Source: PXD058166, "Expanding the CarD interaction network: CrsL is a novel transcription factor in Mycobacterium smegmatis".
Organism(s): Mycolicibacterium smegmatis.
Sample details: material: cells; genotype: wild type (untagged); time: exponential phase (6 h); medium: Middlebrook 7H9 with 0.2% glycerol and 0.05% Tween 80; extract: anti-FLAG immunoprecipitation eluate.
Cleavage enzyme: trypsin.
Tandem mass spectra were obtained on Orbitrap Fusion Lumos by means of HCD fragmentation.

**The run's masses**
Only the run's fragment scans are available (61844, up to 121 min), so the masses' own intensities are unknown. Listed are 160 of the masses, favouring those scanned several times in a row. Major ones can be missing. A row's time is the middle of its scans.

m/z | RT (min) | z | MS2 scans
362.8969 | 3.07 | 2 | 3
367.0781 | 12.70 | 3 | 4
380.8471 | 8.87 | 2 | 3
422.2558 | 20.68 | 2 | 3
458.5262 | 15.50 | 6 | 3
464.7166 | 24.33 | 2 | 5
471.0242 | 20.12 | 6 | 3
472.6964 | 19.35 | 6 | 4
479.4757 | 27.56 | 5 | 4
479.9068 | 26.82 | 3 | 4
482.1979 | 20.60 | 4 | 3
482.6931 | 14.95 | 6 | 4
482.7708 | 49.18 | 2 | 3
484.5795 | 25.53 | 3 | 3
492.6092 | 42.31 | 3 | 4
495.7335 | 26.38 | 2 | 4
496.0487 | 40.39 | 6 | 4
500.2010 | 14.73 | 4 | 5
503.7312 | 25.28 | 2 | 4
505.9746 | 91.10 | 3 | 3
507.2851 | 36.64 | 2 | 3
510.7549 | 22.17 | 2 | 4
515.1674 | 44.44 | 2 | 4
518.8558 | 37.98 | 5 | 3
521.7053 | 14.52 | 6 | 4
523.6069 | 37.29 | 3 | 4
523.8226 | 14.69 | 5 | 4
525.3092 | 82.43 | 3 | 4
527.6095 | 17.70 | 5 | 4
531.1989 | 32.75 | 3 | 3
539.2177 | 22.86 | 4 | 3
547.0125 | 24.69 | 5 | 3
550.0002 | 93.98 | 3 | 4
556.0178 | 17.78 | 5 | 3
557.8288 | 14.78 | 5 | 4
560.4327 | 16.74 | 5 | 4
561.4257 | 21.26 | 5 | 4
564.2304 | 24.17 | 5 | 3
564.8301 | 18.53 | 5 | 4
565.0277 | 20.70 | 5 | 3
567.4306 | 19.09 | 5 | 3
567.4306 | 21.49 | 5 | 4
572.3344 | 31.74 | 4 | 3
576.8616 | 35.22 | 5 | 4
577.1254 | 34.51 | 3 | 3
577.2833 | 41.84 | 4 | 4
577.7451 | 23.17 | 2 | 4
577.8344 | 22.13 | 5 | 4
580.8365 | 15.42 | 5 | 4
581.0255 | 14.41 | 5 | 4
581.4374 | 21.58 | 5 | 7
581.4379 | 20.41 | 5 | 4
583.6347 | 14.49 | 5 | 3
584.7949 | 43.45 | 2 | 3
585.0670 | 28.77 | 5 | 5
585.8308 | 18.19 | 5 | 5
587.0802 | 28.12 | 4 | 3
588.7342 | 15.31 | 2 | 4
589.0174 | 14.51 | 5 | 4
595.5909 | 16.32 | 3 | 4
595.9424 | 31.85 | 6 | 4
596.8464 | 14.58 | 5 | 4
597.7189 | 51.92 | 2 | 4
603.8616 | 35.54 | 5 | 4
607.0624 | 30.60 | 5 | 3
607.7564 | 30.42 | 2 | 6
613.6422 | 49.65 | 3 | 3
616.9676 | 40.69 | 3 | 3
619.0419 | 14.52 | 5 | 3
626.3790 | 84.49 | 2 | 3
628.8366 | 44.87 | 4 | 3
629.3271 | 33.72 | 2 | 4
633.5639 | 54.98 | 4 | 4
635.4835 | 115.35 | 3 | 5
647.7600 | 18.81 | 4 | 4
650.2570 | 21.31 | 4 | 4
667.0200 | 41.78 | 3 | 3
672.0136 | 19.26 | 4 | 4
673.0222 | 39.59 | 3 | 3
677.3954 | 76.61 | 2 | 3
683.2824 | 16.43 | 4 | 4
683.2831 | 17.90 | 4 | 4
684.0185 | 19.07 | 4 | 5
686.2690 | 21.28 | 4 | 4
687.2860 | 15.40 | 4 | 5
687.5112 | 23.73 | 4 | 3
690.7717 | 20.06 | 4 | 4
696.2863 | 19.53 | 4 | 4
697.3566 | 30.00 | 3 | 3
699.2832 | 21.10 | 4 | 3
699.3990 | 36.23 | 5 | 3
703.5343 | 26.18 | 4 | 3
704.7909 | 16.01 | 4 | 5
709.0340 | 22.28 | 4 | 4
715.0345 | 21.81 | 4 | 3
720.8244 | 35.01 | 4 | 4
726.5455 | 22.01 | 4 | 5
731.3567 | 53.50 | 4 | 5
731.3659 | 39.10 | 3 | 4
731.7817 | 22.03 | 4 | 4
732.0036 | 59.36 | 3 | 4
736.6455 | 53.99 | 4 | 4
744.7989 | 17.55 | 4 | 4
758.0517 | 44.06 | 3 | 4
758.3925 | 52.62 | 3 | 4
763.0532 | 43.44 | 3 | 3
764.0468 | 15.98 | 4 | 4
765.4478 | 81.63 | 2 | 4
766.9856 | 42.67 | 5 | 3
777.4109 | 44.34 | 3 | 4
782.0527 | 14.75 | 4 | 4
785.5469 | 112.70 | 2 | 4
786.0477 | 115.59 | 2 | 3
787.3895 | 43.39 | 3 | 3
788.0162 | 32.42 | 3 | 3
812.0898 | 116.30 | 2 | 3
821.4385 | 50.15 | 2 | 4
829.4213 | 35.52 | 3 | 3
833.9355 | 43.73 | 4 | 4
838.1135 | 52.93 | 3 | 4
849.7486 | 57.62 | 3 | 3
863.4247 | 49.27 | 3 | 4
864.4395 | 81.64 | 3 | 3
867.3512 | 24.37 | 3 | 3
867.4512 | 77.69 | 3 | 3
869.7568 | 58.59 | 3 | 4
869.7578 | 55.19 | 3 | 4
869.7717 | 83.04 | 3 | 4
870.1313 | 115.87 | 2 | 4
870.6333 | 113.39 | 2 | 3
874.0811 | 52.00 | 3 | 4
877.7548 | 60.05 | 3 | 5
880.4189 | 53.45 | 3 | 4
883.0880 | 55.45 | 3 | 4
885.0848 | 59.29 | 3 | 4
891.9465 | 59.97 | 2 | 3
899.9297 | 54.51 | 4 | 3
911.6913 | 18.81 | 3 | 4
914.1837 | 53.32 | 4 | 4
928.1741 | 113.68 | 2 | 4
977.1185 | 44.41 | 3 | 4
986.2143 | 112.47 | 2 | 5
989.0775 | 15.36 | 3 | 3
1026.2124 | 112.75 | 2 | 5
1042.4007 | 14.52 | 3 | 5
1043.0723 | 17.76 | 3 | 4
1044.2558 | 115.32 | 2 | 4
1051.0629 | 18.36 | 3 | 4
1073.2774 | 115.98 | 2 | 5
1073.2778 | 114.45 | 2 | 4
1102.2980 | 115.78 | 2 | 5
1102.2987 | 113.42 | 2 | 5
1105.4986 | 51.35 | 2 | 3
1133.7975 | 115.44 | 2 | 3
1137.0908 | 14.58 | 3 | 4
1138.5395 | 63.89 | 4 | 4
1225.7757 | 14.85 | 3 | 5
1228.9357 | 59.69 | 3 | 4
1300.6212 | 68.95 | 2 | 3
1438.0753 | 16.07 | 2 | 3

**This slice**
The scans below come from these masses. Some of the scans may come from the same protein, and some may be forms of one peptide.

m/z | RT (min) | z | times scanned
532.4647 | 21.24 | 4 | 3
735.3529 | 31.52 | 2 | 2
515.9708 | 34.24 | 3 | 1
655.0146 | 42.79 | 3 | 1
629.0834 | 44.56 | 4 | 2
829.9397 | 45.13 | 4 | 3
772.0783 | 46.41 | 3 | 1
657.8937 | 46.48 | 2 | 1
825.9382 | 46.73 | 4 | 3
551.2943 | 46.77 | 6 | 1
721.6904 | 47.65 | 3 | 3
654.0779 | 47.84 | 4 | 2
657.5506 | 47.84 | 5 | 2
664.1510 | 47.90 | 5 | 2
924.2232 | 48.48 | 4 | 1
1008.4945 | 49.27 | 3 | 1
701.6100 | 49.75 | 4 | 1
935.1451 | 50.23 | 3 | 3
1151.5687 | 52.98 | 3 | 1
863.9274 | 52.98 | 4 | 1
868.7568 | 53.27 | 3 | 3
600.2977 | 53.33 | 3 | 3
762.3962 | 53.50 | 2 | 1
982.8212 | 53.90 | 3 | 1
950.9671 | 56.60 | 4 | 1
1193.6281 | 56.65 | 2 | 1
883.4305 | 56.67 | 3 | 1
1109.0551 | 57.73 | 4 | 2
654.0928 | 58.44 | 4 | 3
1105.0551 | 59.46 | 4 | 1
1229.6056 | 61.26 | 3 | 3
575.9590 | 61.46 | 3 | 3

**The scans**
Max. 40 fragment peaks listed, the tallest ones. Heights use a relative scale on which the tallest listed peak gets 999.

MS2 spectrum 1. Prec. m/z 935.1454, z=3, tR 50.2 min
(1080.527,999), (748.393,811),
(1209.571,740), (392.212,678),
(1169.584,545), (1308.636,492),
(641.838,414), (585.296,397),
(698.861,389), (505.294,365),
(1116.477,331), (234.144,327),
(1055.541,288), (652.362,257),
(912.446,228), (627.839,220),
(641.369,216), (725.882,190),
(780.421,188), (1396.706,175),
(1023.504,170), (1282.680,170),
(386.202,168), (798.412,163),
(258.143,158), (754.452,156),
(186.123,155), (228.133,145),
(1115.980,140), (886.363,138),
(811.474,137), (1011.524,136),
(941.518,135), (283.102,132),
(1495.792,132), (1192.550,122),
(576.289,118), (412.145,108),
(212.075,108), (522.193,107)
Annotated peaks:
- y10, 1080.527
- b14^2, 748.393
- y11, 1209.571
- y4, 392.212
- b11, 1169.584
- y12, 1308.636
- b12^2, 641.838
- b11^2, 585.296
- b13^2, 698.861
- y5, 505.294
- y2, 234.144
- b10, 1055.541
- y6, 652.362
- b6, 641.369
- y7, 780.421
- b13, 1396.706
- y9, 1023.504
- b4, 386.202
- b3, 258.143
- b7, 754.452
- internal QV, 228.133
- b8, 811.474
- y11-NH3, 1192.550
- b11-H2O^2, 576.289
Possible peptides:
1. SGIQVRLGEDNINVVEGNEQFISASK (0.99)

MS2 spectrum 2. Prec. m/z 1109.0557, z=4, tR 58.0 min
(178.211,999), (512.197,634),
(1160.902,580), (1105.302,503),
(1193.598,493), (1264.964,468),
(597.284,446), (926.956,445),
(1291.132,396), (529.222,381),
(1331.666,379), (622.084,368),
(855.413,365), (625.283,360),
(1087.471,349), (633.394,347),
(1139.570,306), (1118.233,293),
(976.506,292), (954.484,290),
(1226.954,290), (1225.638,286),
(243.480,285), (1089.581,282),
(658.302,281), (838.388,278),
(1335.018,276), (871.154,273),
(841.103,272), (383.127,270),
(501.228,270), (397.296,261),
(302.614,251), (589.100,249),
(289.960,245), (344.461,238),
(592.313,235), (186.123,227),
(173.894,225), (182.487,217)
Annotated peaks:
- b5-NH3, 512.197
- y32^3, 1193.598
- y16^2, 926.956
- b24^2, 1291.132
- b5, 529.222
- y24^2, 1331.666
- b8, 855.413
- b6-NH3, 625.283
- y5, 633.394
- y8, 976.506
- b9, 954.484
- y9, 1089.581
- b8-NH3, 838.388
- a5, 501.228
Possible peptides:
1. LGEDNINVVEGNEQFISASKSIVHPSYNSNTLNNDIM(+15.99)LIK (0.60)

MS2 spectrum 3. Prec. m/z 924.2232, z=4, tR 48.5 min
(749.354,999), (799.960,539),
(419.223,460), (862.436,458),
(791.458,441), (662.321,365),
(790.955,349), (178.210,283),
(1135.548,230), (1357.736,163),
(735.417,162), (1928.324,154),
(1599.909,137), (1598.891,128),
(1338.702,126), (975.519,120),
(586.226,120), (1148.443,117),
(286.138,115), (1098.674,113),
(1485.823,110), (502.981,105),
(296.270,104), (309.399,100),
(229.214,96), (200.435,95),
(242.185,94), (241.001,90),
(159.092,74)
Annotated peaks:
- y7, 749.354
- b16^2, 799.960
- y4, 419.223
- y8, 862.436
- b16-H2O^2 isotope, 791.458
- y6, 662.321
- b16-H2O^2, 790.955
- y10, 1135.548
- y9, 975.519
- internal PTS, 286.138
- b15, 1485.823
- b2, 242.185
- Imm-W, 159.092
Possible peptides:
1. LKSAASLNSRVASISLPTSC(+57.02)ASAGTQC(+57.02)LISGWGNTK (0.90)

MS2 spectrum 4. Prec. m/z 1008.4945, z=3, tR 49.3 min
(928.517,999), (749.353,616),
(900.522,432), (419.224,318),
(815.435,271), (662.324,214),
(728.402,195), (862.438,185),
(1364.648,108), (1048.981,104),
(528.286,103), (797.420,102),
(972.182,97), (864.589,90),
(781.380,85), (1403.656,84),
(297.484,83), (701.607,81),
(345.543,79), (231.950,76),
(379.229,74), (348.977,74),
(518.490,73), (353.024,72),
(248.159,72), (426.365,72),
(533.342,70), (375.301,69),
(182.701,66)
Compared with scan 3, this peptide measures about 670.40 Da lighter. Shared peaks include that scan's y4, y6, y7 and y8. Shifted by that mass: scan 3's b15 to 815.435 (b8 here).
Annotated peaks:
- b9, 928.517
- y7, 749.353
- a9, 900.522
- y4, 419.224
- b8, 815.435
- y6, 662.324
- b7, 728.402
- y8, 862.438
- y12, 1364.648
- b5, 528.286
- b8-H2O, 797.420
- y13-H2O, 1403.656
- y2, 248.159
Possible peptides:
1. NSRVASISLPTSC(+57.02)ASAGTQC(+57.02)LISGWGNTK (0.90)

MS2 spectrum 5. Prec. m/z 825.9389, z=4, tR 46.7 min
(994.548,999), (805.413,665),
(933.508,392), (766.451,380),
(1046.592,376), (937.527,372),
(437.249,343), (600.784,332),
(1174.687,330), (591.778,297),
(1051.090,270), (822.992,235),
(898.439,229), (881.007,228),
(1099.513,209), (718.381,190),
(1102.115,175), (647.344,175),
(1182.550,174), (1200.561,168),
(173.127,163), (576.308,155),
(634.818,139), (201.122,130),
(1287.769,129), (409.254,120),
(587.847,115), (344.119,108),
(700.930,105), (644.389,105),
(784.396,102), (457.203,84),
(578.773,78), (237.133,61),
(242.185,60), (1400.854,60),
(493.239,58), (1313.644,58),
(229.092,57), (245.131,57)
Annotated peaks:
- y18^2, 994.548
- y8, 805.413
- y9, 933.508
- y14^2, 766.451
- y10, 1046.592
- y17^2, 937.527
- b4, 437.249
- b11^2, 600.784
- y11, 1174.687
- b11-H2O^2, 591.778
- y19^2, 1051.090
- y15^2, 822.992
- b8, 898.439
- b10, 1099.513
- y7, 718.381
- y6, 647.344
- b11-H2O, 1182.550
- b11, 1200.561
- a2, 173.127
- y5, 576.308
- b2, 201.122
- y12, 1287.769
- a4, 409.254
- y11^2, 587.847
- internal NND, 344.119
- y13^2, 700.930
- y12^2, 644.389
- b7, 784.396
- internal LNND, 457.203
- internal VH, 237.133
- internal IK, 242.185
- y13, 1400.854
- b9^2, 493.239
- b12, 1313.644
- internal NN, 229.092
- internal IM, 245.131
Possible peptides:
1. SIVHPSYNSNTLNNDIMLIKLKSAASLNSR (0.99)

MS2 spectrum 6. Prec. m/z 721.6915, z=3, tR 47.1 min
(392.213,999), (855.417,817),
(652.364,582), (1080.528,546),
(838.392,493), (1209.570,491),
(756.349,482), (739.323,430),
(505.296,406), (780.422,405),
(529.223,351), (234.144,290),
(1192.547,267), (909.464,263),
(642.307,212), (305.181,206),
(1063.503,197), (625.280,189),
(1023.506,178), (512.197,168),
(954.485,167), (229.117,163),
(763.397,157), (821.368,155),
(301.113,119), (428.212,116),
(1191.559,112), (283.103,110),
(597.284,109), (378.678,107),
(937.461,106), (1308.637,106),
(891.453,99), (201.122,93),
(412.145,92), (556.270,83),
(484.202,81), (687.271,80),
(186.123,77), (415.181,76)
Relative to scan 1, this peptide measures about 640.36 Da lighter. Recurring here: scan 1's y4, y5, y6, y7, y9, y10, y11 and y12. Moved by the same mass: scan 1's b10 to 415.181 (b4 here), b11 to 529.223 (b5 here), b13 to 756.349 (b7 here).
Annotated peaks:
- y4, 392.213
- b8, 855.417
- y6, 652.364
- y10, 1080.528
- b8-NH3, 838.392
- y11, 1209.570
- b7, 756.349
- b7-NH3, 739.323
- y5, 505.296
- y7, 780.422
- b5, 529.223
- y2, 234.144
- y11-NH3, 1192.547
- y8, 909.464
- b6, 642.307
- y3, 305.181
- y10-NH3, 1063.503
- b6-NH3, 625.280
- y9, 1023.506
- b5-NH3, 512.197
- b9, 954.485
- internal VE, 229.117
- y7-NH3, 763.397
- internal EGN, 301.113
- y11-H2O, 1191.559
- internal EGN-H2O, 283.103
- b9-NH3, 937.461
- y12, 1308.637
- y8-H2O, 891.453
- internal IS, 201.122
- b4, 415.181
Possible peptides:
1. LGEDNINVVEGNEQFISASK (0.99)

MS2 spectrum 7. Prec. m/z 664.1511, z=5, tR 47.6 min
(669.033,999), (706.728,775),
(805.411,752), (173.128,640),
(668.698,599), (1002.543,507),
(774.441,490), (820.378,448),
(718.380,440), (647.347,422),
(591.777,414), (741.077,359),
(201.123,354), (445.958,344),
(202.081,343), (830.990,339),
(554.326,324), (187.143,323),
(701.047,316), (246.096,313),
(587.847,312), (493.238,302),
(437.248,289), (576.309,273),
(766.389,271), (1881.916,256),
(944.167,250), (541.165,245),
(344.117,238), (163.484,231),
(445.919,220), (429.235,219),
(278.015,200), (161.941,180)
Compared with scan 5, this peptide measures about 15.99 Da heavier. The peaks in common include that scan's b2, b4, b9^2, y5, y6, y7, y8 and y11^2. Moved by the same mass, divided by the ion's charge: scan 5's y14^2 to 774.441, y15^2 to 830.990, y18^2 to 1002.543.
Annotated peaks:
- y18^3 isotope, 669.033
- y8, 805.411
- a2, 173.128
- y18^3, 668.698
- y18^2, 1002.543
- y14^2, 774.441
- y7, 718.380
- y6, 647.347
- b11-H2O^2, 591.777
- b2, 201.123
- internal NS, 202.081
- y15^2, 830.990
- y15^3, 554.326
- y11^2, 587.847
- b9^2, 493.238
- b4, 437.248
- y5, 576.309
- b7-H2O, 766.389
- internal NND, 344.117
Possible peptides:
1. SIVHPSYNSNTLNNDIM(+15.99)LIKLKSAASLNSR (0.90)

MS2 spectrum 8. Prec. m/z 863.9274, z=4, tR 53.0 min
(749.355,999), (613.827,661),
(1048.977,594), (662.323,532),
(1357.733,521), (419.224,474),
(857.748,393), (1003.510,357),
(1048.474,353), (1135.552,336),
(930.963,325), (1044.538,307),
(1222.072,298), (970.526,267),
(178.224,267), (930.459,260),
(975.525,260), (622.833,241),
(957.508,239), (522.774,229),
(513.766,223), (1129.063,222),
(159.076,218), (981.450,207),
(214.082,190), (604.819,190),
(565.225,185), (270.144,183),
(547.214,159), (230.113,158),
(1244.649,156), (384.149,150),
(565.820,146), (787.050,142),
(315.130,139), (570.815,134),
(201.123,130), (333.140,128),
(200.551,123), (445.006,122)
Compared with scan 3, the neutral mass is about 241.18 Da lighter. Shared peaks include that scan's y4, y6, y7, y9 and y10. Shifted by that mass: that scan's b15 to 1244.649 (b13 here).
Annotated peaks:
- y7, 749.355
- b13-H2O^2, 613.827
- y20^2 isotope, 1048.977
- y6, 662.323
- b14, 1357.733
- y4, 419.224
- y20^2, 1048.474
- y10, 1135.552
- b11, 1044.538
- y9, 975.525
- b13^2, 622.833
- b10, 957.508
- b11^2, 522.774
- b11-H2O^2, 513.766
- b2, 159.076
- b3, 230.113
- b13, 1244.649
- internal SL, 201.123
Possible peptides:
1. SAASLNSRVASISLPTSC(+57.02)ASAGTQC(+57.02)LISGWGNTK (0.90)

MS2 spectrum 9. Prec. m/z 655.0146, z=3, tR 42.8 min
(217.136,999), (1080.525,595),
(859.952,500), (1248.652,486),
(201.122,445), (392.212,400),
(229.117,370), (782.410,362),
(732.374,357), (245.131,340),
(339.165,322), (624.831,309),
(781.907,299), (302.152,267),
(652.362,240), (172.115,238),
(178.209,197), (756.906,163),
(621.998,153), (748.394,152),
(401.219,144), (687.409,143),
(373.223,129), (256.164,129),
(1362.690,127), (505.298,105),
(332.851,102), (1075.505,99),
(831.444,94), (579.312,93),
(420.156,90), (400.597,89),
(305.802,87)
Annotated peaks:
- a2, 217.136
- y16^2, 859.952
- y11, 1248.652
- internal VT, 201.122
- y14^2 isotope, 782.410
- y13^2, 732.374
- b2, 245.131
- y11^2, 624.831
- y14^2, 781.907
- b3, 302.152
- b4, 401.219
- y6, 687.409
- a4, 373.223
- internal GVV, 256.164
- y12, 1362.690
- y15^2, 831.444
Possible peptides:
1. MLGVVTNPTFTDADRVVK (0.90)

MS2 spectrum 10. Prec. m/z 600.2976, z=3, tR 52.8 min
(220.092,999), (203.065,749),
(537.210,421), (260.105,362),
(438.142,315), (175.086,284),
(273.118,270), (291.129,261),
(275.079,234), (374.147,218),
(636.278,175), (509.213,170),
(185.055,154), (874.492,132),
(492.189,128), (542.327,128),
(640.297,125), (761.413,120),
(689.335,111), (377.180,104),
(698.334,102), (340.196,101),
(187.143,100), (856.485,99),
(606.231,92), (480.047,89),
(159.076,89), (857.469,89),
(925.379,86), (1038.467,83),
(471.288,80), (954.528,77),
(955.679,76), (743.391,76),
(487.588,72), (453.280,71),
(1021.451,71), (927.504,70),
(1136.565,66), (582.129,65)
Annotated peaks:
- y2, 220.092
- y2-NH3, 203.065
- b4, 537.210
- b2, 260.105
- internal C(+57.02)NY, 438.142
- y3-H2O, 273.118
- y3, 291.129
- internal C(+57.02)N, 275.079
- b3, 374.147
- b5, 636.278
- a4, 509.213
- y8, 874.492
- y7, 761.413
- b11-H2O^2, 689.335
- internal NYV, 377.180
- b11^2, 698.334
- y8-H2O, 856.485
- internal AS, 159.076
- y8-NH3, 857.469
- b7, 925.379
- b8, 1038.467
- internal IKQT, 471.288
Possible peptides:
1. VC(+57.02)NYVSW(+15.99)IKQTIASN (0.75)

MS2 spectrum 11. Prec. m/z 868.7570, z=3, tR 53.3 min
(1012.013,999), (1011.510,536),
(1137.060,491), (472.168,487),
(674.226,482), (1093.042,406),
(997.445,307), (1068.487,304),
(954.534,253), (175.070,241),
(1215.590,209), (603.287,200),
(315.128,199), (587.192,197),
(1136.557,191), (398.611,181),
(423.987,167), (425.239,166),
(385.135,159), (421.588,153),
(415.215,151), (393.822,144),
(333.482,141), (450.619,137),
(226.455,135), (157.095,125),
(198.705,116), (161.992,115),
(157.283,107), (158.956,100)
Annotated peaks:
- y18^2 isotope, 1012.013
- y18^2, 1011.510
- y20^2 isotope, 1137.060
- y4, 472.168
- y6, 674.226
- y19^2, 1093.042
- y9, 997.445
- y10, 1068.487
- b2, 175.070
- y22^2, 1215.590
- b4-H2O, 315.128
- y5, 587.192
- y20^2, 1136.557
- internal PDVL, 425.239
- y3, 385.135
Possible peptides:
1. SSGTSYPDVLKC(+57.02)LKAPILSDSSC(+47.98)K (0.40)

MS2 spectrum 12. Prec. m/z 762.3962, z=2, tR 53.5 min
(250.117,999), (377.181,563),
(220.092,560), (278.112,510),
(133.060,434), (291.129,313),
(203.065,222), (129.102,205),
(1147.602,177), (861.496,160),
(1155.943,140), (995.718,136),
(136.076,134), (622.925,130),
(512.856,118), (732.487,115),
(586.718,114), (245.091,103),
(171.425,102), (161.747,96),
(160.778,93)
Annotated peaks:
- a2, 250.117
- b3, 377.181
- y2, 220.092
- b2, 278.112
- y1, 133.060
- y3, 291.129
- y2-NH3, 203.065
- y10, 1147.602
- Imm-Y, 136.076
Possible peptides:
1. NYVSWIKQTIASN (0.90)

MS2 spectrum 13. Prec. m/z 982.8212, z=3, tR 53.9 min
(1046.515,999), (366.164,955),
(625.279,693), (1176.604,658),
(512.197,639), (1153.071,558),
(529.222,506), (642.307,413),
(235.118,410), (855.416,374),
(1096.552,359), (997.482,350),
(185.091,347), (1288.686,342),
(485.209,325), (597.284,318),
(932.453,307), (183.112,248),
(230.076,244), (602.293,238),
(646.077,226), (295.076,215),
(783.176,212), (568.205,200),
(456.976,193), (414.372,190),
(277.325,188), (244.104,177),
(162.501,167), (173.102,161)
Against scan 6, this peptide measures about 783.39 Da heavier. Recurring here: that scan's b5, b6 and b8. Shifted by that mass: scan 6's y5 to 1288.686 (y12 here).
Annotated peaks:
- y19^2, 1046.515
- y3, 366.164
- b6-NH3, 625.279
- b5-NH3, 512.197
- y21^2, 1153.071
- b5, 529.222
- b6, 642.307
- internal HP, 235.118
- b8, 855.416
- internal PS, 185.091
- y12, 1288.686
- y4-H2O, 485.209
- y17^2, 932.453
- internal DN, 230.076
- y5, 602.293
Possible peptides:
1. LGEDNINVVEGNEQFISASKSIVHPSY (0.90)

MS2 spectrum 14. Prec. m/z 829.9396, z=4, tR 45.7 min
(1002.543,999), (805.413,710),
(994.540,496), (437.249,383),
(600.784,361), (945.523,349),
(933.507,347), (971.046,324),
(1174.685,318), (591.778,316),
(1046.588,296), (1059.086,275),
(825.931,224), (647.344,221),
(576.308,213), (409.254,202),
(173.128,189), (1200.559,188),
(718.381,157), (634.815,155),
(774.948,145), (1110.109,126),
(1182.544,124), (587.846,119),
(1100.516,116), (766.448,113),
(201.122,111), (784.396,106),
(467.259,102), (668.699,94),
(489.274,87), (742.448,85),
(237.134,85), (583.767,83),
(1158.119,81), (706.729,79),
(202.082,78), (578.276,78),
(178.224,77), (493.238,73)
Same neutral mass as scan 7, at another charge, but 2 min earlier. The peaks in common include scan 7's b9^2, y5, y6, y7, y8, y11^2, y18^2 and y18^3.
Annotated peaks:
- y18^2, 1002.543
- y8, 805.413
- b4, 437.249
- b11^2, 600.784
- y17^2, 945.523
- y9, 933.507
- y11, 1174.685
- b11-H2O^2, 591.778
- y10, 1046.588
- y19^2, 1059.086
- y6, 647.344
- y5, 576.308
- a4, 409.254
- a2, 173.128
- b11, 1200.559
- y7, 718.381
- b11-H2O, 1182.544
- y11^2, 587.846
- b2, 201.122
- b7, 784.396
- y9^2, 467.259
- y18^3, 668.699
- y4, 489.274
- internal VH, 237.134
- y21-NH3^2, 1158.119
- internal NS, 202.082
- b9^2, 493.238
Possible peptides:
1. SIVHPSYNSNTLNNDIM(+15.99)LIKLKSAASLNSR (0.99)

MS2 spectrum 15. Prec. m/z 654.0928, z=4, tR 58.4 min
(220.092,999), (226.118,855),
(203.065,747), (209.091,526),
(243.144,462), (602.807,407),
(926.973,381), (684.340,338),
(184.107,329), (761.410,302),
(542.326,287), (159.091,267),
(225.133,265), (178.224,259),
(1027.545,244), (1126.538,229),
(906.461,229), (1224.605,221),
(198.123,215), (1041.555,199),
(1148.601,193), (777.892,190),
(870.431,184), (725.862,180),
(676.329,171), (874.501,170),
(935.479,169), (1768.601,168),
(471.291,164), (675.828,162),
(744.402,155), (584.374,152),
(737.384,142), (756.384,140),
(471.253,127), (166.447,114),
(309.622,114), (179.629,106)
Annotated peaks:
- y2, 220.092
- b2-NH3, 226.118
- y2-NH3, 203.065
- b2, 243.144
- b11^2, 602.807
- b16^2, 926.973
- b12^2, 684.340
- y7, 761.410
- Imm-W, 159.091
- b2-H2O, 225.133
- b15^2, 870.431
- b12-NH3^2 isotope, 676.329
- y8, 874.501
- internal IKQT, 471.291
- b12-NH3^2, 675.828
- b19^3, 737.384
Possible peptides:
1. NKPGVYTKVCNYVSWIKQTIASN (0.90)

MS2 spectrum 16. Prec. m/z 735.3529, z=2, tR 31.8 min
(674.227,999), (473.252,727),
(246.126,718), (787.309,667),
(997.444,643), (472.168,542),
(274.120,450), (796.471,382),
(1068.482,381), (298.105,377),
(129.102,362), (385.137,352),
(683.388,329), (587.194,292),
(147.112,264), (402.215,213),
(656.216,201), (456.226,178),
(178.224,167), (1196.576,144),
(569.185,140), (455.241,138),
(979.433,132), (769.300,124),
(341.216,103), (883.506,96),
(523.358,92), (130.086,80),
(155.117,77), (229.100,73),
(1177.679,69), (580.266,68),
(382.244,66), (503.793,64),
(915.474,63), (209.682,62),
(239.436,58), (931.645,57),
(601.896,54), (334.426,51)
Annotated peaks:
- y6, 674.227
- b4, 473.252
- a2, 246.126
- y7, 787.309
- y9, 997.444
- y4, 472.168
- b2, 274.120
- b7, 796.471
- y10, 1068.482
- y2, 298.105
- y1-H2O, 129.102
- y3, 385.137
- b6, 683.388
- y5, 587.194
- y1, 147.112
- b3, 402.215
- y6-H2O, 656.216
- b4-NH3, 456.226
- y11, 1196.576
- y5-H2O, 569.185
- b4-H2O, 455.241
- y9-H2O, 979.433
- y7-H2O, 769.300
- b8, 883.506
- y1-NH3, 130.086
Possible peptides:
1. C(+57.02)LKAPILSDSSC(+47.98)K (0.90)

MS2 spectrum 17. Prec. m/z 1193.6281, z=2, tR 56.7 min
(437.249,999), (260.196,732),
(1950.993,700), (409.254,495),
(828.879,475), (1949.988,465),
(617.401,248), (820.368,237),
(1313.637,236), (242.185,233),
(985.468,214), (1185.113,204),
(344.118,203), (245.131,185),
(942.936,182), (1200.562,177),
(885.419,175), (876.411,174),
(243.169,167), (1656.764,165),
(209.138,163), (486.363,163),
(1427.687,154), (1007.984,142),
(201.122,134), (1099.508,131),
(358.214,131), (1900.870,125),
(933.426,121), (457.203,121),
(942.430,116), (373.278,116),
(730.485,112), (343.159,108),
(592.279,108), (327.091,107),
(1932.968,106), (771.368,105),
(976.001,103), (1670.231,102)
Relative to scan 5, this peptide measures about 914.48 Da lighter. Shared peaks include that scan's b2, b4, b10, b11 and b12. Moved by the same mass: that scan's y11 to 260.196 (y2 here), y12 to 373.278 (y3 here), y13 to 486.363 (y4 here).
Annotated peaks:
- b4, 437.249
- y2, 260.196
- y17 isotope, 1950.993
- a4, 409.254
- b15^2, 828.879
- y17, 1949.988
- y5, 617.401
- b15-NH3^2, 820.368
- b12, 1313.637
- y2-H2O, 242.185
- b9, 985.468
- precursor-NH3^2, 1185.113
- internal NND, 344.118
- internal IM, 245.131
- b17-NH3^2 isotope, 942.936
- b11, 1200.562
- b16^2, 885.419
- b16-H2O^2, 876.411
- y2-NH3, 243.169
- b15, 1656.764
- y4, 486.363
- b13, 1427.687
- b2, 201.122
- b10, 1099.508
- internal IML, 358.214
- b17, 1900.870
- internal LNND, 457.203
- b17-NH3^2, 942.430
- y3, 373.278
- y6, 730.485
- internal NDI, 343.159
- y17-NH3, 1932.968
- b14^2, 771.368
Possible peptides:
1. SIVHPSYNSNTLNNDIMLIKL (0.99)

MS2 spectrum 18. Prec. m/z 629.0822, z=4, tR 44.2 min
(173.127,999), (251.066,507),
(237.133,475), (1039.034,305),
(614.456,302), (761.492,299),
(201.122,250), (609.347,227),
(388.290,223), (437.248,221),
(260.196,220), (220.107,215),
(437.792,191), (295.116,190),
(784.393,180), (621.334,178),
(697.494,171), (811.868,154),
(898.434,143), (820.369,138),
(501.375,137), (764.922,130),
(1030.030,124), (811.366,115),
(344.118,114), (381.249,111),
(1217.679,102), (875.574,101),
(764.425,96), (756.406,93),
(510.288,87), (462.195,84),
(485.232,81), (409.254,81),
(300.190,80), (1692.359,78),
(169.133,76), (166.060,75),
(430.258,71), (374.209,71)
Compared with scan 14, this peptide measures about 803.43 Da lighter. Recurring here: scan 14's b2, b4 and b7.
Annotated peaks:
- a2, 173.127
- internal VH, 237.133
- y18^2, 1039.034
- y5, 614.456
- y6, 761.492
- b2, 201.122
- y10^2, 609.347
- y3, 388.290
- b4, 437.248
- y2, 260.196
- y7^2, 437.792
- b7, 784.393
- b6, 621.334
- y6-CH4SO, 697.494
- b15-NH3^2, 811.868
- b8, 898.434
- b15^2, 820.369
- y4, 501.375
- y13^2, 764.922
- y18-H2O^2, 1030.030
- b15-H2O^2, 811.366
- internal NND, 344.118
- y6^2, 381.249
- y10, 1217.679
- y13-NH3^2, 756.406
- y13^3, 510.288
- internal PSYN, 462.195
- a4, 409.254
- b3, 300.190
- internal IM(+15.99)L, 374.209
Possible peptides:
1. SIVHPSYNSN(-17.03)TLNNDIM(+15.99)LIKLK (0.70)

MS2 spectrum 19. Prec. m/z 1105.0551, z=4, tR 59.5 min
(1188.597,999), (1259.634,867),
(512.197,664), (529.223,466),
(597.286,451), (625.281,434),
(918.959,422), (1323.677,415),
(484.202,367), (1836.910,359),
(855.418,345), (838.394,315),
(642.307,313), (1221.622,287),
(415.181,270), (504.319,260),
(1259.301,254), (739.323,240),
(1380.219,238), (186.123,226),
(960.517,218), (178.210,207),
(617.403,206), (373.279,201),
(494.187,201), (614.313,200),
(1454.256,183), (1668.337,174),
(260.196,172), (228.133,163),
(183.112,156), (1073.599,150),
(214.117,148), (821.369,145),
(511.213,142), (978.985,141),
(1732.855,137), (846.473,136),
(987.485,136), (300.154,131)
Compared with scan 13, the neutral mass is about 1470.75 Da heavier. Shared peaks include scan 13's b5, b6 and b8. Shifted by that mass: scan 13's y3 to 1836.910 (y16 here).
Annotated peaks:
- y34^3 isotope, 1259.634
- b5-NH3, 512.197
- b5, 529.223
- b6-NH3, 625.281
- y16^2, 918.959
- y24^2, 1323.677
- y16, 1836.910
- b8, 855.418
- b8-NH3, 838.394
- b6, 642.307
- b4, 415.181
- y4, 504.319
- y34^3, 1259.301
- b7-NH3, 739.323
- y25^2, 1380.219
- internal NV-CO, 186.123
- y8, 960.517
- y5, 617.403
- y3, 373.279
- a6, 614.313
- y2, 260.196
- internal NI, 228.133
- y9, 1073.599
- internal NV, 214.117
- b5-H2O, 511.213
- y7, 846.473
- y17^2, 987.485
- b3, 300.154
Possible peptides:
1. LGEDNINVVEGNEQFISASKSIVHPSYNSNTLNNDIMLIK (0.90)

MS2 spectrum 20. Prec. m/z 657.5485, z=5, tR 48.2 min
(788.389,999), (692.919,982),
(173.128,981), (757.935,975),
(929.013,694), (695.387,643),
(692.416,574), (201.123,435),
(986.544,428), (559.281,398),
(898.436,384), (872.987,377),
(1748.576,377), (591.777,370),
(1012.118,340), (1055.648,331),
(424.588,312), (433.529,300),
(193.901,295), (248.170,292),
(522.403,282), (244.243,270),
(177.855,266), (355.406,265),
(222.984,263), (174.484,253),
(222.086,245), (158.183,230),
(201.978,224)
Annotated peaks:
- y8, 788.389
- a2, 173.128
- y14^2, 757.935
- y17^2, 929.013
- y19^3, 695.387
- y13^2, 692.416
- b2, 201.123
- y5, 559.281
- b8, 898.436
- b11-H2O^2, 591.777
Possible peptides:
1. SIVHPSYNSNTLNNDIMLIKLKSAASLN(-17.03)SR (0.35)

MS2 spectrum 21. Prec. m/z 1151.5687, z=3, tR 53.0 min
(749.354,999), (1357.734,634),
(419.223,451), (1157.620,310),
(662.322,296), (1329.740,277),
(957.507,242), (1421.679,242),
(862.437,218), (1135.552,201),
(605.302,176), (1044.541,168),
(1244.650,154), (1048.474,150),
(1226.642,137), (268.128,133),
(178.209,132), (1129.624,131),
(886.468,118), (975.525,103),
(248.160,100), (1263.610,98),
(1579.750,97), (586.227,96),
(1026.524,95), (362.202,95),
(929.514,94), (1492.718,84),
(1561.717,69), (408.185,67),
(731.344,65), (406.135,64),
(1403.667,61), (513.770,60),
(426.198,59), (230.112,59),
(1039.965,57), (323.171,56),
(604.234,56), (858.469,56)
The same neutral mass as scan 8, at another charge and at about the same time. Recurring here: that scan's b13, b14, y4, y6, y7, y9, y10 and y20^2.
Annotated peaks:
- y7, 749.354
- b14, 1357.734
- y4, 419.223
- b12, 1157.620
- y6, 662.322
- a14, 1329.740
- b10, 957.507
- y13, 1421.679
- y8, 862.437
- y10, 1135.552
- y5, 605.302
- b11, 1044.541
- b13, 1244.650
- y20^2, 1048.474
- b13-H2O, 1226.642
- a12, 1129.624
- b9, 886.468
- y9, 975.525
- y2, 248.160
- y11, 1263.610
- y15, 1579.750
- b11-H2O, 1026.524
- y3, 362.202
- a10, 929.514
- y14, 1492.718
- y7-H2O, 731.344
- internal SC(+57.02)AS, 406.135
- y13-H2O, 1403.667
- b11-H2O^2, 513.770
- b3, 230.112
- y20-NH3^2, 1039.965
- internal PTSC(+57.02)AS, 604.234
Possible peptides:
1. SAASLNSRVASISLPTSC(+57.02)ASAGTQC(+57.02)LISGWGNTK (0.99)

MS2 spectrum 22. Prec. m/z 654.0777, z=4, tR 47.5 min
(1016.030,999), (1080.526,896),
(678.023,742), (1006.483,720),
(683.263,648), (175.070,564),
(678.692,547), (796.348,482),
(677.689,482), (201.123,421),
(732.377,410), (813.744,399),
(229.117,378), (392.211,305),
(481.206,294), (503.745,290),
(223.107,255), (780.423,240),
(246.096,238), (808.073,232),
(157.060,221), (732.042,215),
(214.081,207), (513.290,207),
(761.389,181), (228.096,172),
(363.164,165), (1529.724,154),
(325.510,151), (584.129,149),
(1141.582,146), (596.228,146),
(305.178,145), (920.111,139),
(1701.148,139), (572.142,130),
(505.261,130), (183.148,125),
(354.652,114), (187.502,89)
Annotated peaks:
- y18^2, 1016.030
- y18^3 isotope, 678.023
- y9, 1006.483
- y6, 683.263
- b2, 175.070
- y7, 796.348
- y18^3, 677.689
- internal LS, 201.123
- y19^3 isotope, 732.377
- y22^3, 813.744
- y4, 481.206
- y9^2, 503.745
- b2-H2O, 157.060
- y19^3, 732.042
- b3-H2O, 214.081
- y5, 596.228
Possible peptides:
1. SSGTSYPDVLKC(+57.02)LKAPILSDSSC(+57.02)K (0.90)

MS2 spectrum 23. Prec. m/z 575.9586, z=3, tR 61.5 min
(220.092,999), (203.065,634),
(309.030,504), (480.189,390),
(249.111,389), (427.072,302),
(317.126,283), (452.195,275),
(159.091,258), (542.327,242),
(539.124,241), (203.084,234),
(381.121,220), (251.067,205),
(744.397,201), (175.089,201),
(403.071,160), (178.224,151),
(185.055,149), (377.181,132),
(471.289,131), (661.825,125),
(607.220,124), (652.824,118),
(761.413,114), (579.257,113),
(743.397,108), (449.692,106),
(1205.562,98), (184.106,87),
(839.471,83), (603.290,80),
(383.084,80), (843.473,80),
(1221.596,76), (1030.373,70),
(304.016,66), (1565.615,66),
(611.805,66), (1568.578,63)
Against scan 12, the neutral mass is about 202.08 Da heavier. Recurring here: that scan's y2. Moved by the same mass: scan 12's b2 to 480.189 (b4 here), b3 to 579.257 (b5 here).
Annotated peaks:
- y2, 220.092
- y2-NH3, 203.065
- b4, 480.189
- b3, 317.126
- a4, 452.195
- Imm-W, 159.091
- b2, 203.084
- internal CNY, 381.121
- a2, 175.089
- internal NYV, 377.181
- internal IKQT, 471.289
- b11^2, 661.825
- b11-H2O^2, 652.824
- y7, 761.413
- b5, 579.257
- y7-H2O, 743.397
- b10, 1221.596
Possible peptides:
1. VCNYVSWIKQTIASN (0.99)

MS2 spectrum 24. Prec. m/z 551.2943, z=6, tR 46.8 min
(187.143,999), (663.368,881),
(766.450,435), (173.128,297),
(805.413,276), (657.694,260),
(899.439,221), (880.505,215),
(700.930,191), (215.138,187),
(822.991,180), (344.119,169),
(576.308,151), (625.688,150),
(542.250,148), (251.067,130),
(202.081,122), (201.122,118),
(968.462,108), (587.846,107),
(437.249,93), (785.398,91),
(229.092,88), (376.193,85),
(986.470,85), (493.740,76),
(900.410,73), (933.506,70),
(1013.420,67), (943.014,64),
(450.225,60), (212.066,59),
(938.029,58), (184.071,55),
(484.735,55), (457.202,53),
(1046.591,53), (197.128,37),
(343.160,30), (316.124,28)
Annotated peaks:
- y14^2, 766.450
- a2, 173.128
- y8, 805.413
- y16^2, 880.505
- y13^2, 700.930
- y15^2, 822.991
- y5, 576.308
- y17^3, 625.688
- b2, 201.122
- y11^2, 587.846
- b4, 437.249
- y3, 376.193
- y9, 933.506
- y10, 1046.591
- internal LNN(+0.98), 343.160
- internal NSN, 316.124
Possible peptides:
1. SIVHPSYNSNTLNN(+0.98)DIMLIKLKSAASLNSR isolated at M+1 (0.45)
2. SIVHPSYN(+0.98)SNTLNNDIMLIKLKSAASLNSR isolated at M+1 (0.20)
3. SIVHPSYNSN(+0.98)TLNNDIMLIKLKSAASLNSR isolated at M+1 (0.10)
4. SIVHPSYNSNTLN(+0.98)NDIMLIKLKSAASLNSR isolated at M+1 (0.10)

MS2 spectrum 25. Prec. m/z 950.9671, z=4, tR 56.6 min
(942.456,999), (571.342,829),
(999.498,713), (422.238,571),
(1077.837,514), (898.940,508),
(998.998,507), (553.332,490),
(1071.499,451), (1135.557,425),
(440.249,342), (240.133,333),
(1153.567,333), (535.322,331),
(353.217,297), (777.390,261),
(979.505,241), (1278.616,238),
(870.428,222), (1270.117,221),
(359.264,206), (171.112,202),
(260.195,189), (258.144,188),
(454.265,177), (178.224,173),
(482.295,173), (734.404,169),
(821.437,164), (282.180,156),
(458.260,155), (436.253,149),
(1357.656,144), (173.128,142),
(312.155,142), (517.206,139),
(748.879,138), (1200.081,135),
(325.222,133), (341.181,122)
Annotated peaks:
- y18^2, 942.456
- b6, 571.342
- y19^2 isotope, 999.498
- y17^2, 898.940
- y19^2, 998.998
- b6-H2O, 553.332
- y21^2, 1135.557
- b5-H2O, 440.249
- b3-H2O, 240.133
- y11, 1153.567
- b4-H2O, 353.217
- y15^2, 777.390
- y9, 979.505
- y24^2, 1278.616
- y16^2, 870.428
- y3, 359.264
- b2, 171.112
- y2, 260.195
- b3, 258.144
- y6, 734.404
- y7, 821.437
- b5, 458.260
- y26^2, 1357.656
- internal PDV, 312.155
- internal PTSC(+57.02)A, 517.206
- y14^2, 748.879
Possible peptides:
1. VASISLPTSC(+57.02)ASAGTQC(+57.02)LISGWGNTKSSGTSYPDVLK (0.99)

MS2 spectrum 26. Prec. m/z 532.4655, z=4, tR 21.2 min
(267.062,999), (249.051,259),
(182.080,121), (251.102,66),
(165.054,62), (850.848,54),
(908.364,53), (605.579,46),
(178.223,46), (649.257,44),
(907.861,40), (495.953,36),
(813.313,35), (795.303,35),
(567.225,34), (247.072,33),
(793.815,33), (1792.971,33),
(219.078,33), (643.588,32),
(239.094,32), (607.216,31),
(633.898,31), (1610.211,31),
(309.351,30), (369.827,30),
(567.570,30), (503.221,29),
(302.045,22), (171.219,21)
Annotated peaks: none
Possible peptides: no confident match

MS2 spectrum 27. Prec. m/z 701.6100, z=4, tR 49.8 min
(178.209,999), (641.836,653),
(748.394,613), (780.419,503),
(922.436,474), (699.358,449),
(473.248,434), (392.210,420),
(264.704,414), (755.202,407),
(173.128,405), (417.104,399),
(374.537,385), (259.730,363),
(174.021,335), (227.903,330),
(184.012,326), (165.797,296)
Same neutral mass as scan 1, at another charge and at about the same time. Recurring here: scan 1's b12^2, b14^2, y4 and y7.
Annotated peaks:
- b12^2, 641.836
- b14^2, 748.394
- y7, 780.419
- y4, 392.210
Possible peptides:
1. SGIQVRLGEDNINVVEGNEQFISASK (0.60)

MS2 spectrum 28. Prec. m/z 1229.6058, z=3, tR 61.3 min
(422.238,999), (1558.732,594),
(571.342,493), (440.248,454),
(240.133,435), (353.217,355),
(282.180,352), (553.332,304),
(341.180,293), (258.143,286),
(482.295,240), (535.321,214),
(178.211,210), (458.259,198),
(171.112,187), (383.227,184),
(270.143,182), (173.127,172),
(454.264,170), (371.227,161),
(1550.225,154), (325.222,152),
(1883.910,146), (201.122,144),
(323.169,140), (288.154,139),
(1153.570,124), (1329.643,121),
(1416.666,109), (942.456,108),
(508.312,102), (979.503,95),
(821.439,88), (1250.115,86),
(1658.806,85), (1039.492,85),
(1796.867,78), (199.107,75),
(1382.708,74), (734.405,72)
Relative to scan 25, this peptide measures about 114.04 Da lighter. Recurring here: that scan's b3, b5, b6, y6, y7, y9, y11 and y18^2.
Annotated peaks:
- b32^2, 1558.732
- b6, 571.342
- b5-H2O, 440.248
- b3-H2O, 240.133
- b4-H2O, 353.217
- b6-H2O, 553.332
- b3, 258.143
- b5, 458.259
- b2, 171.112
- internal SIS-H2O, 270.143
- internal SI-CO, 173.127
- b4, 371.227
- b32-NH3^2, 1550.225
- y18, 1883.910
- internal SI, 201.122
- internal SIS, 288.154
- y11, 1153.570
- y18^2, 942.456
- y9, 979.503
- y7, 821.439
- y24^2, 1250.115
- y17, 1796.867
- internal PT, 199.107
- y13, 1382.708
- y6, 734.405
Possible peptides:
1. VASISLPTSCASAGTQCLISGWGNTKSSGTSYPDVLK (0.90)

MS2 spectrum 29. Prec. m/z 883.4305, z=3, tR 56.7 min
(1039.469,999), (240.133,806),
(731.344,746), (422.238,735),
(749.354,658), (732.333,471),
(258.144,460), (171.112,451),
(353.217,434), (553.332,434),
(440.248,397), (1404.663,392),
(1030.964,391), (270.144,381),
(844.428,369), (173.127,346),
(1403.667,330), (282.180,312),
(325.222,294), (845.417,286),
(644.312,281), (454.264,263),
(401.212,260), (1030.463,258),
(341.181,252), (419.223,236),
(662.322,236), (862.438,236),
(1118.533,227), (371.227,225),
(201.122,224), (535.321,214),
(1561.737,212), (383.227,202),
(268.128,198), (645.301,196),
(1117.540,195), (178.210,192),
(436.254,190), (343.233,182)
Annotated peaks: none
Possible peptides: no reliable match

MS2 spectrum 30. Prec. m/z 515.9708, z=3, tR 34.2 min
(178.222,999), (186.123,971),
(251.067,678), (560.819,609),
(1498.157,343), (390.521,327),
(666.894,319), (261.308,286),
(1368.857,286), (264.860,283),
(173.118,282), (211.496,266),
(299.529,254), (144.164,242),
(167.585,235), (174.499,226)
Annotated peaks: none
Possible peptides: none found

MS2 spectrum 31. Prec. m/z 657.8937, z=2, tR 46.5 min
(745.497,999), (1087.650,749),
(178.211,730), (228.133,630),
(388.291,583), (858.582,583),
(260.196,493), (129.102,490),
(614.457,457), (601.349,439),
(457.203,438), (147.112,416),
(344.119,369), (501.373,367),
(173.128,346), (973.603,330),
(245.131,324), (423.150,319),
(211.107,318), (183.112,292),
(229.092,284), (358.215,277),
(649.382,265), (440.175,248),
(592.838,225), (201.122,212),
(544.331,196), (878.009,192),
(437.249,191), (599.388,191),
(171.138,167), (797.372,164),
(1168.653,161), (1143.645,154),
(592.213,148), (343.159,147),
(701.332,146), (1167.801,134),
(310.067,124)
Annotated peaks:
- y6, 745.497
- y9, 1087.650
- b2, 228.133
- y3, 388.291
- y7, 858.582
- y2, 260.196
- y1-H2O, 129.102
- y5, 614.457
- y10^2, 601.349
- b4, 457.203
- y1, 147.112
- internal NND, 344.119
- y4, 501.373
- y8, 973.603
- internal IM, 245.131
- b2-NH3, 211.107
- internal NN, 229.092
- internal IML, 358.215
- precursor-NH3^2, 649.382
- b4-NH3, 440.175
- y10-NH3^2, 592.838
- y9^2, 544.331
- internal NDI, 343.159
- b6, 701.332
Possible peptides:
1. LNNDIMLIKLK (0.99)

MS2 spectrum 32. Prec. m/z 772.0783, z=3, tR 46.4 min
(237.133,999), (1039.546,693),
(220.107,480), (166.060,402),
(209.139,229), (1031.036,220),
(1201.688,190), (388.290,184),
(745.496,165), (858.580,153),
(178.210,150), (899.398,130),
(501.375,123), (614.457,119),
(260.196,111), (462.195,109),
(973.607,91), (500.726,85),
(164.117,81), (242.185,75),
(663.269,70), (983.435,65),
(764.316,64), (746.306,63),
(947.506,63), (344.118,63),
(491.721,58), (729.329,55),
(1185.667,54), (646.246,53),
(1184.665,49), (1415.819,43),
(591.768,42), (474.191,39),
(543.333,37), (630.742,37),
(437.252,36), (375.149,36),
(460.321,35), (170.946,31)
Against scan 31, the neutral mass is about 999.44 Da heavier. Shared peaks include scan 31's y2, y3, y4, y5, y6, y7 and y8.
Annotated peaks:
- b2, 237.133
- y18^2, 1039.546
- a2, 209.139
- y18-NH3^2, 1031.036
- y10, 1201.688
- y3, 388.290
- y6, 745.496
- y7, 858.580
- b8, 899.398
- y4, 501.375
- y5, 614.457
- y2, 260.196
- internal PSYN, 462.195
- y8, 973.607
- b9^2, 500.726
- y2-H2O, 242.185
- internal PSYNSN, 663.269
- y16^2, 947.506
- internal NND, 344.118
- b9-H2O^2, 491.721
- y10-NH3 isotope, 1185.667
- y10-NH3, 1184.665
- y12, 1415.819
Possible peptides:
1. VHPSYNSNTLNNDIMLIKLK (0.99)

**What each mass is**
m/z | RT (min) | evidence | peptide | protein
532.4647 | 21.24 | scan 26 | not assigned | -
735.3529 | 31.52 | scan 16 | C(+57.02)LKAPILSDSSC(+47.98)K | PRSS1 of Bos taurus, a contaminant
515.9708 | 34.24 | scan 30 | not assigned | -
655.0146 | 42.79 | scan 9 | MLGVVTNPTFTDADRVVK | Cholesterol oxidase (A0QSU5)
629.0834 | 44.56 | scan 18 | SIVHPSYNSN(-17.03)TLNNDIM(+15.99)LIKLK (uncertain) | PRSS1 of Bos taurus, a contaminant, if the peptide is right
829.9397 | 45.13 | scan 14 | SIVHPSYNSNTLNNDIM(+15.99)LIKLKSAASLNSR | PRSS1 of Bos taurus, a contaminant
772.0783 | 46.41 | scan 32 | VHPSYNSNTLNNDIMLIKLK | PRSS1 of Bos taurus, a contaminant
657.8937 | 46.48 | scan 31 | LNNDIMLIKLK | PRSS1 of Bos taurus, a contaminant
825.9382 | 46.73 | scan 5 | SIVHPSYNSNTLNNDIMLIKLKSAASLNSR | PRSS1 of Bos taurus, a contaminant
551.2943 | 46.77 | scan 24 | SIVHPSYNSNTLNN(+0.98)DIMLIKLKSAASLNSR isolated at M+1 (uncertain) | PRSS1 of Bos taurus, a contaminant
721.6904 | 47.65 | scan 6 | LGEDNINVVEGNEQFISASK | PRSS1 of Bos taurus, a contaminant
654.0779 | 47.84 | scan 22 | SSGTSYPDVLKC(+57.02)LKAPILSDSSC(+57.02)K | PRSS1 of Bos taurus, a contaminant
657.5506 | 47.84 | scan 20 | SIVHPSYNSNTLNNDIMLIKLKSAASLN(-17.03)SR (only a guess) | PRSS1 of Bos taurus, a contaminant, if the peptide is right
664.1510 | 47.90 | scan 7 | SIVHPSYNSNTLNNDIM(+15.99)LIKLKSAASLNSR | PRSS1 of Bos taurus, a contaminant
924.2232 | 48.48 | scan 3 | LKSAASLNSRVASISLPTSC(+57.02)ASAGTQC(+57.02)LISGWGNTK | PRSS1 of Bos taurus, a contaminant
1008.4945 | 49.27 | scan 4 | NSRVASISLPTSC(+57.02)ASAGTQC(+57.02)LISGWGNTK | PRSS1 of Bos taurus, a contaminant
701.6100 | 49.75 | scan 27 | SGIQVRLGEDNINVVEGNEQFISASK (uncertain) | PRSS1 of Bos taurus, a contaminant, if the peptide is right
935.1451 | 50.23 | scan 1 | SGIQVRLGEDNINVVEGNEQFISASK | PRSS1 of Bos taurus, a contaminant
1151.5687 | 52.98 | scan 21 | SAASLNSRVASISLPTSC(+57.02)ASAGTQC(+57.02)LISGWGNTK | PRSS1 of Bos taurus, a contaminant
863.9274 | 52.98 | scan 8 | SAASLNSRVASISLPTSC(+57.02)ASAGTQC(+57.02)LISGWGNTK | PRSS1 of Bos taurus, a contaminant
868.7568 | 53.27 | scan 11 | SSGTSYPDVLKC(+57.02)LKAPILSDSSC(+47.98)K (only a guess) | PRSS1 of Bos taurus, a contaminant, if the peptide is right
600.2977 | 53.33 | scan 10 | VC(+57.02)NYVSW(+15.99)IKQTIASN (uncertain) | PRSS1 of Bos taurus, a contaminant, if the peptide is right
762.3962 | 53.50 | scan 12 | NYVSWIKQTIASN | PRSS1 of Bos taurus, a contaminant
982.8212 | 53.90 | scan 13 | LGEDNINVVEGNEQFISASKSIVHPSY | PRSS1 of Bos taurus, a contaminant
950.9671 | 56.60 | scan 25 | VASISLPTSC(+57.02)ASAGTQC(+57.02)LISGWGNTKSSGTSYPDVLK | PRSS1 of Bos taurus, a contaminant
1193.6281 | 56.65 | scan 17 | SIVHPSYNSNTLNNDIMLIKL | PRSS1 of Bos taurus, a contaminant
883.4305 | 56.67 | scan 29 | not assigned | -
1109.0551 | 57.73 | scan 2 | LGEDNINVVEGNEQFISASKSIVHPSYNSNTLNNDIM(+15.99)LIK (uncertain) | PRSS1 of Bos taurus, a contaminant, if the peptide is right
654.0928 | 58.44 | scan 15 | NKPGVYTKVCNYVSWIKQTIASN | PRSS1 of Bos taurus, a contaminant
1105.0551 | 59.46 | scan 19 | LGEDNINVVEGNEQFISASKSIVHPSYNSNTLNNDIMLIK | PRSS1 of Bos taurus, a contaminant
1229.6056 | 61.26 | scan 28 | VASISLPTSCASAGTQCLISGWGNTKSSGTSYPDVLK | PRSS1 of Bos taurus, a contaminant
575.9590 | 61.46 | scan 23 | VCNYVSWIKQTIASN | PRSS1 of Bos taurus, a contaminant

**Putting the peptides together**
- Scans 1, 3, 4, 5, 6, 7, 8, 12, 13, 14, 15, 16, 17, 19, 21, 22, 23, 24, 25, 28, 31 and 32: 17 peptides of Serine protease 1 (PRSS1, P00760, Bos taurus), a common contaminant. These scans cover residues 67-172 and 224-246 of its 246 residues. Scans 2, 10, 11, 18, 20 and 27 may belong here too.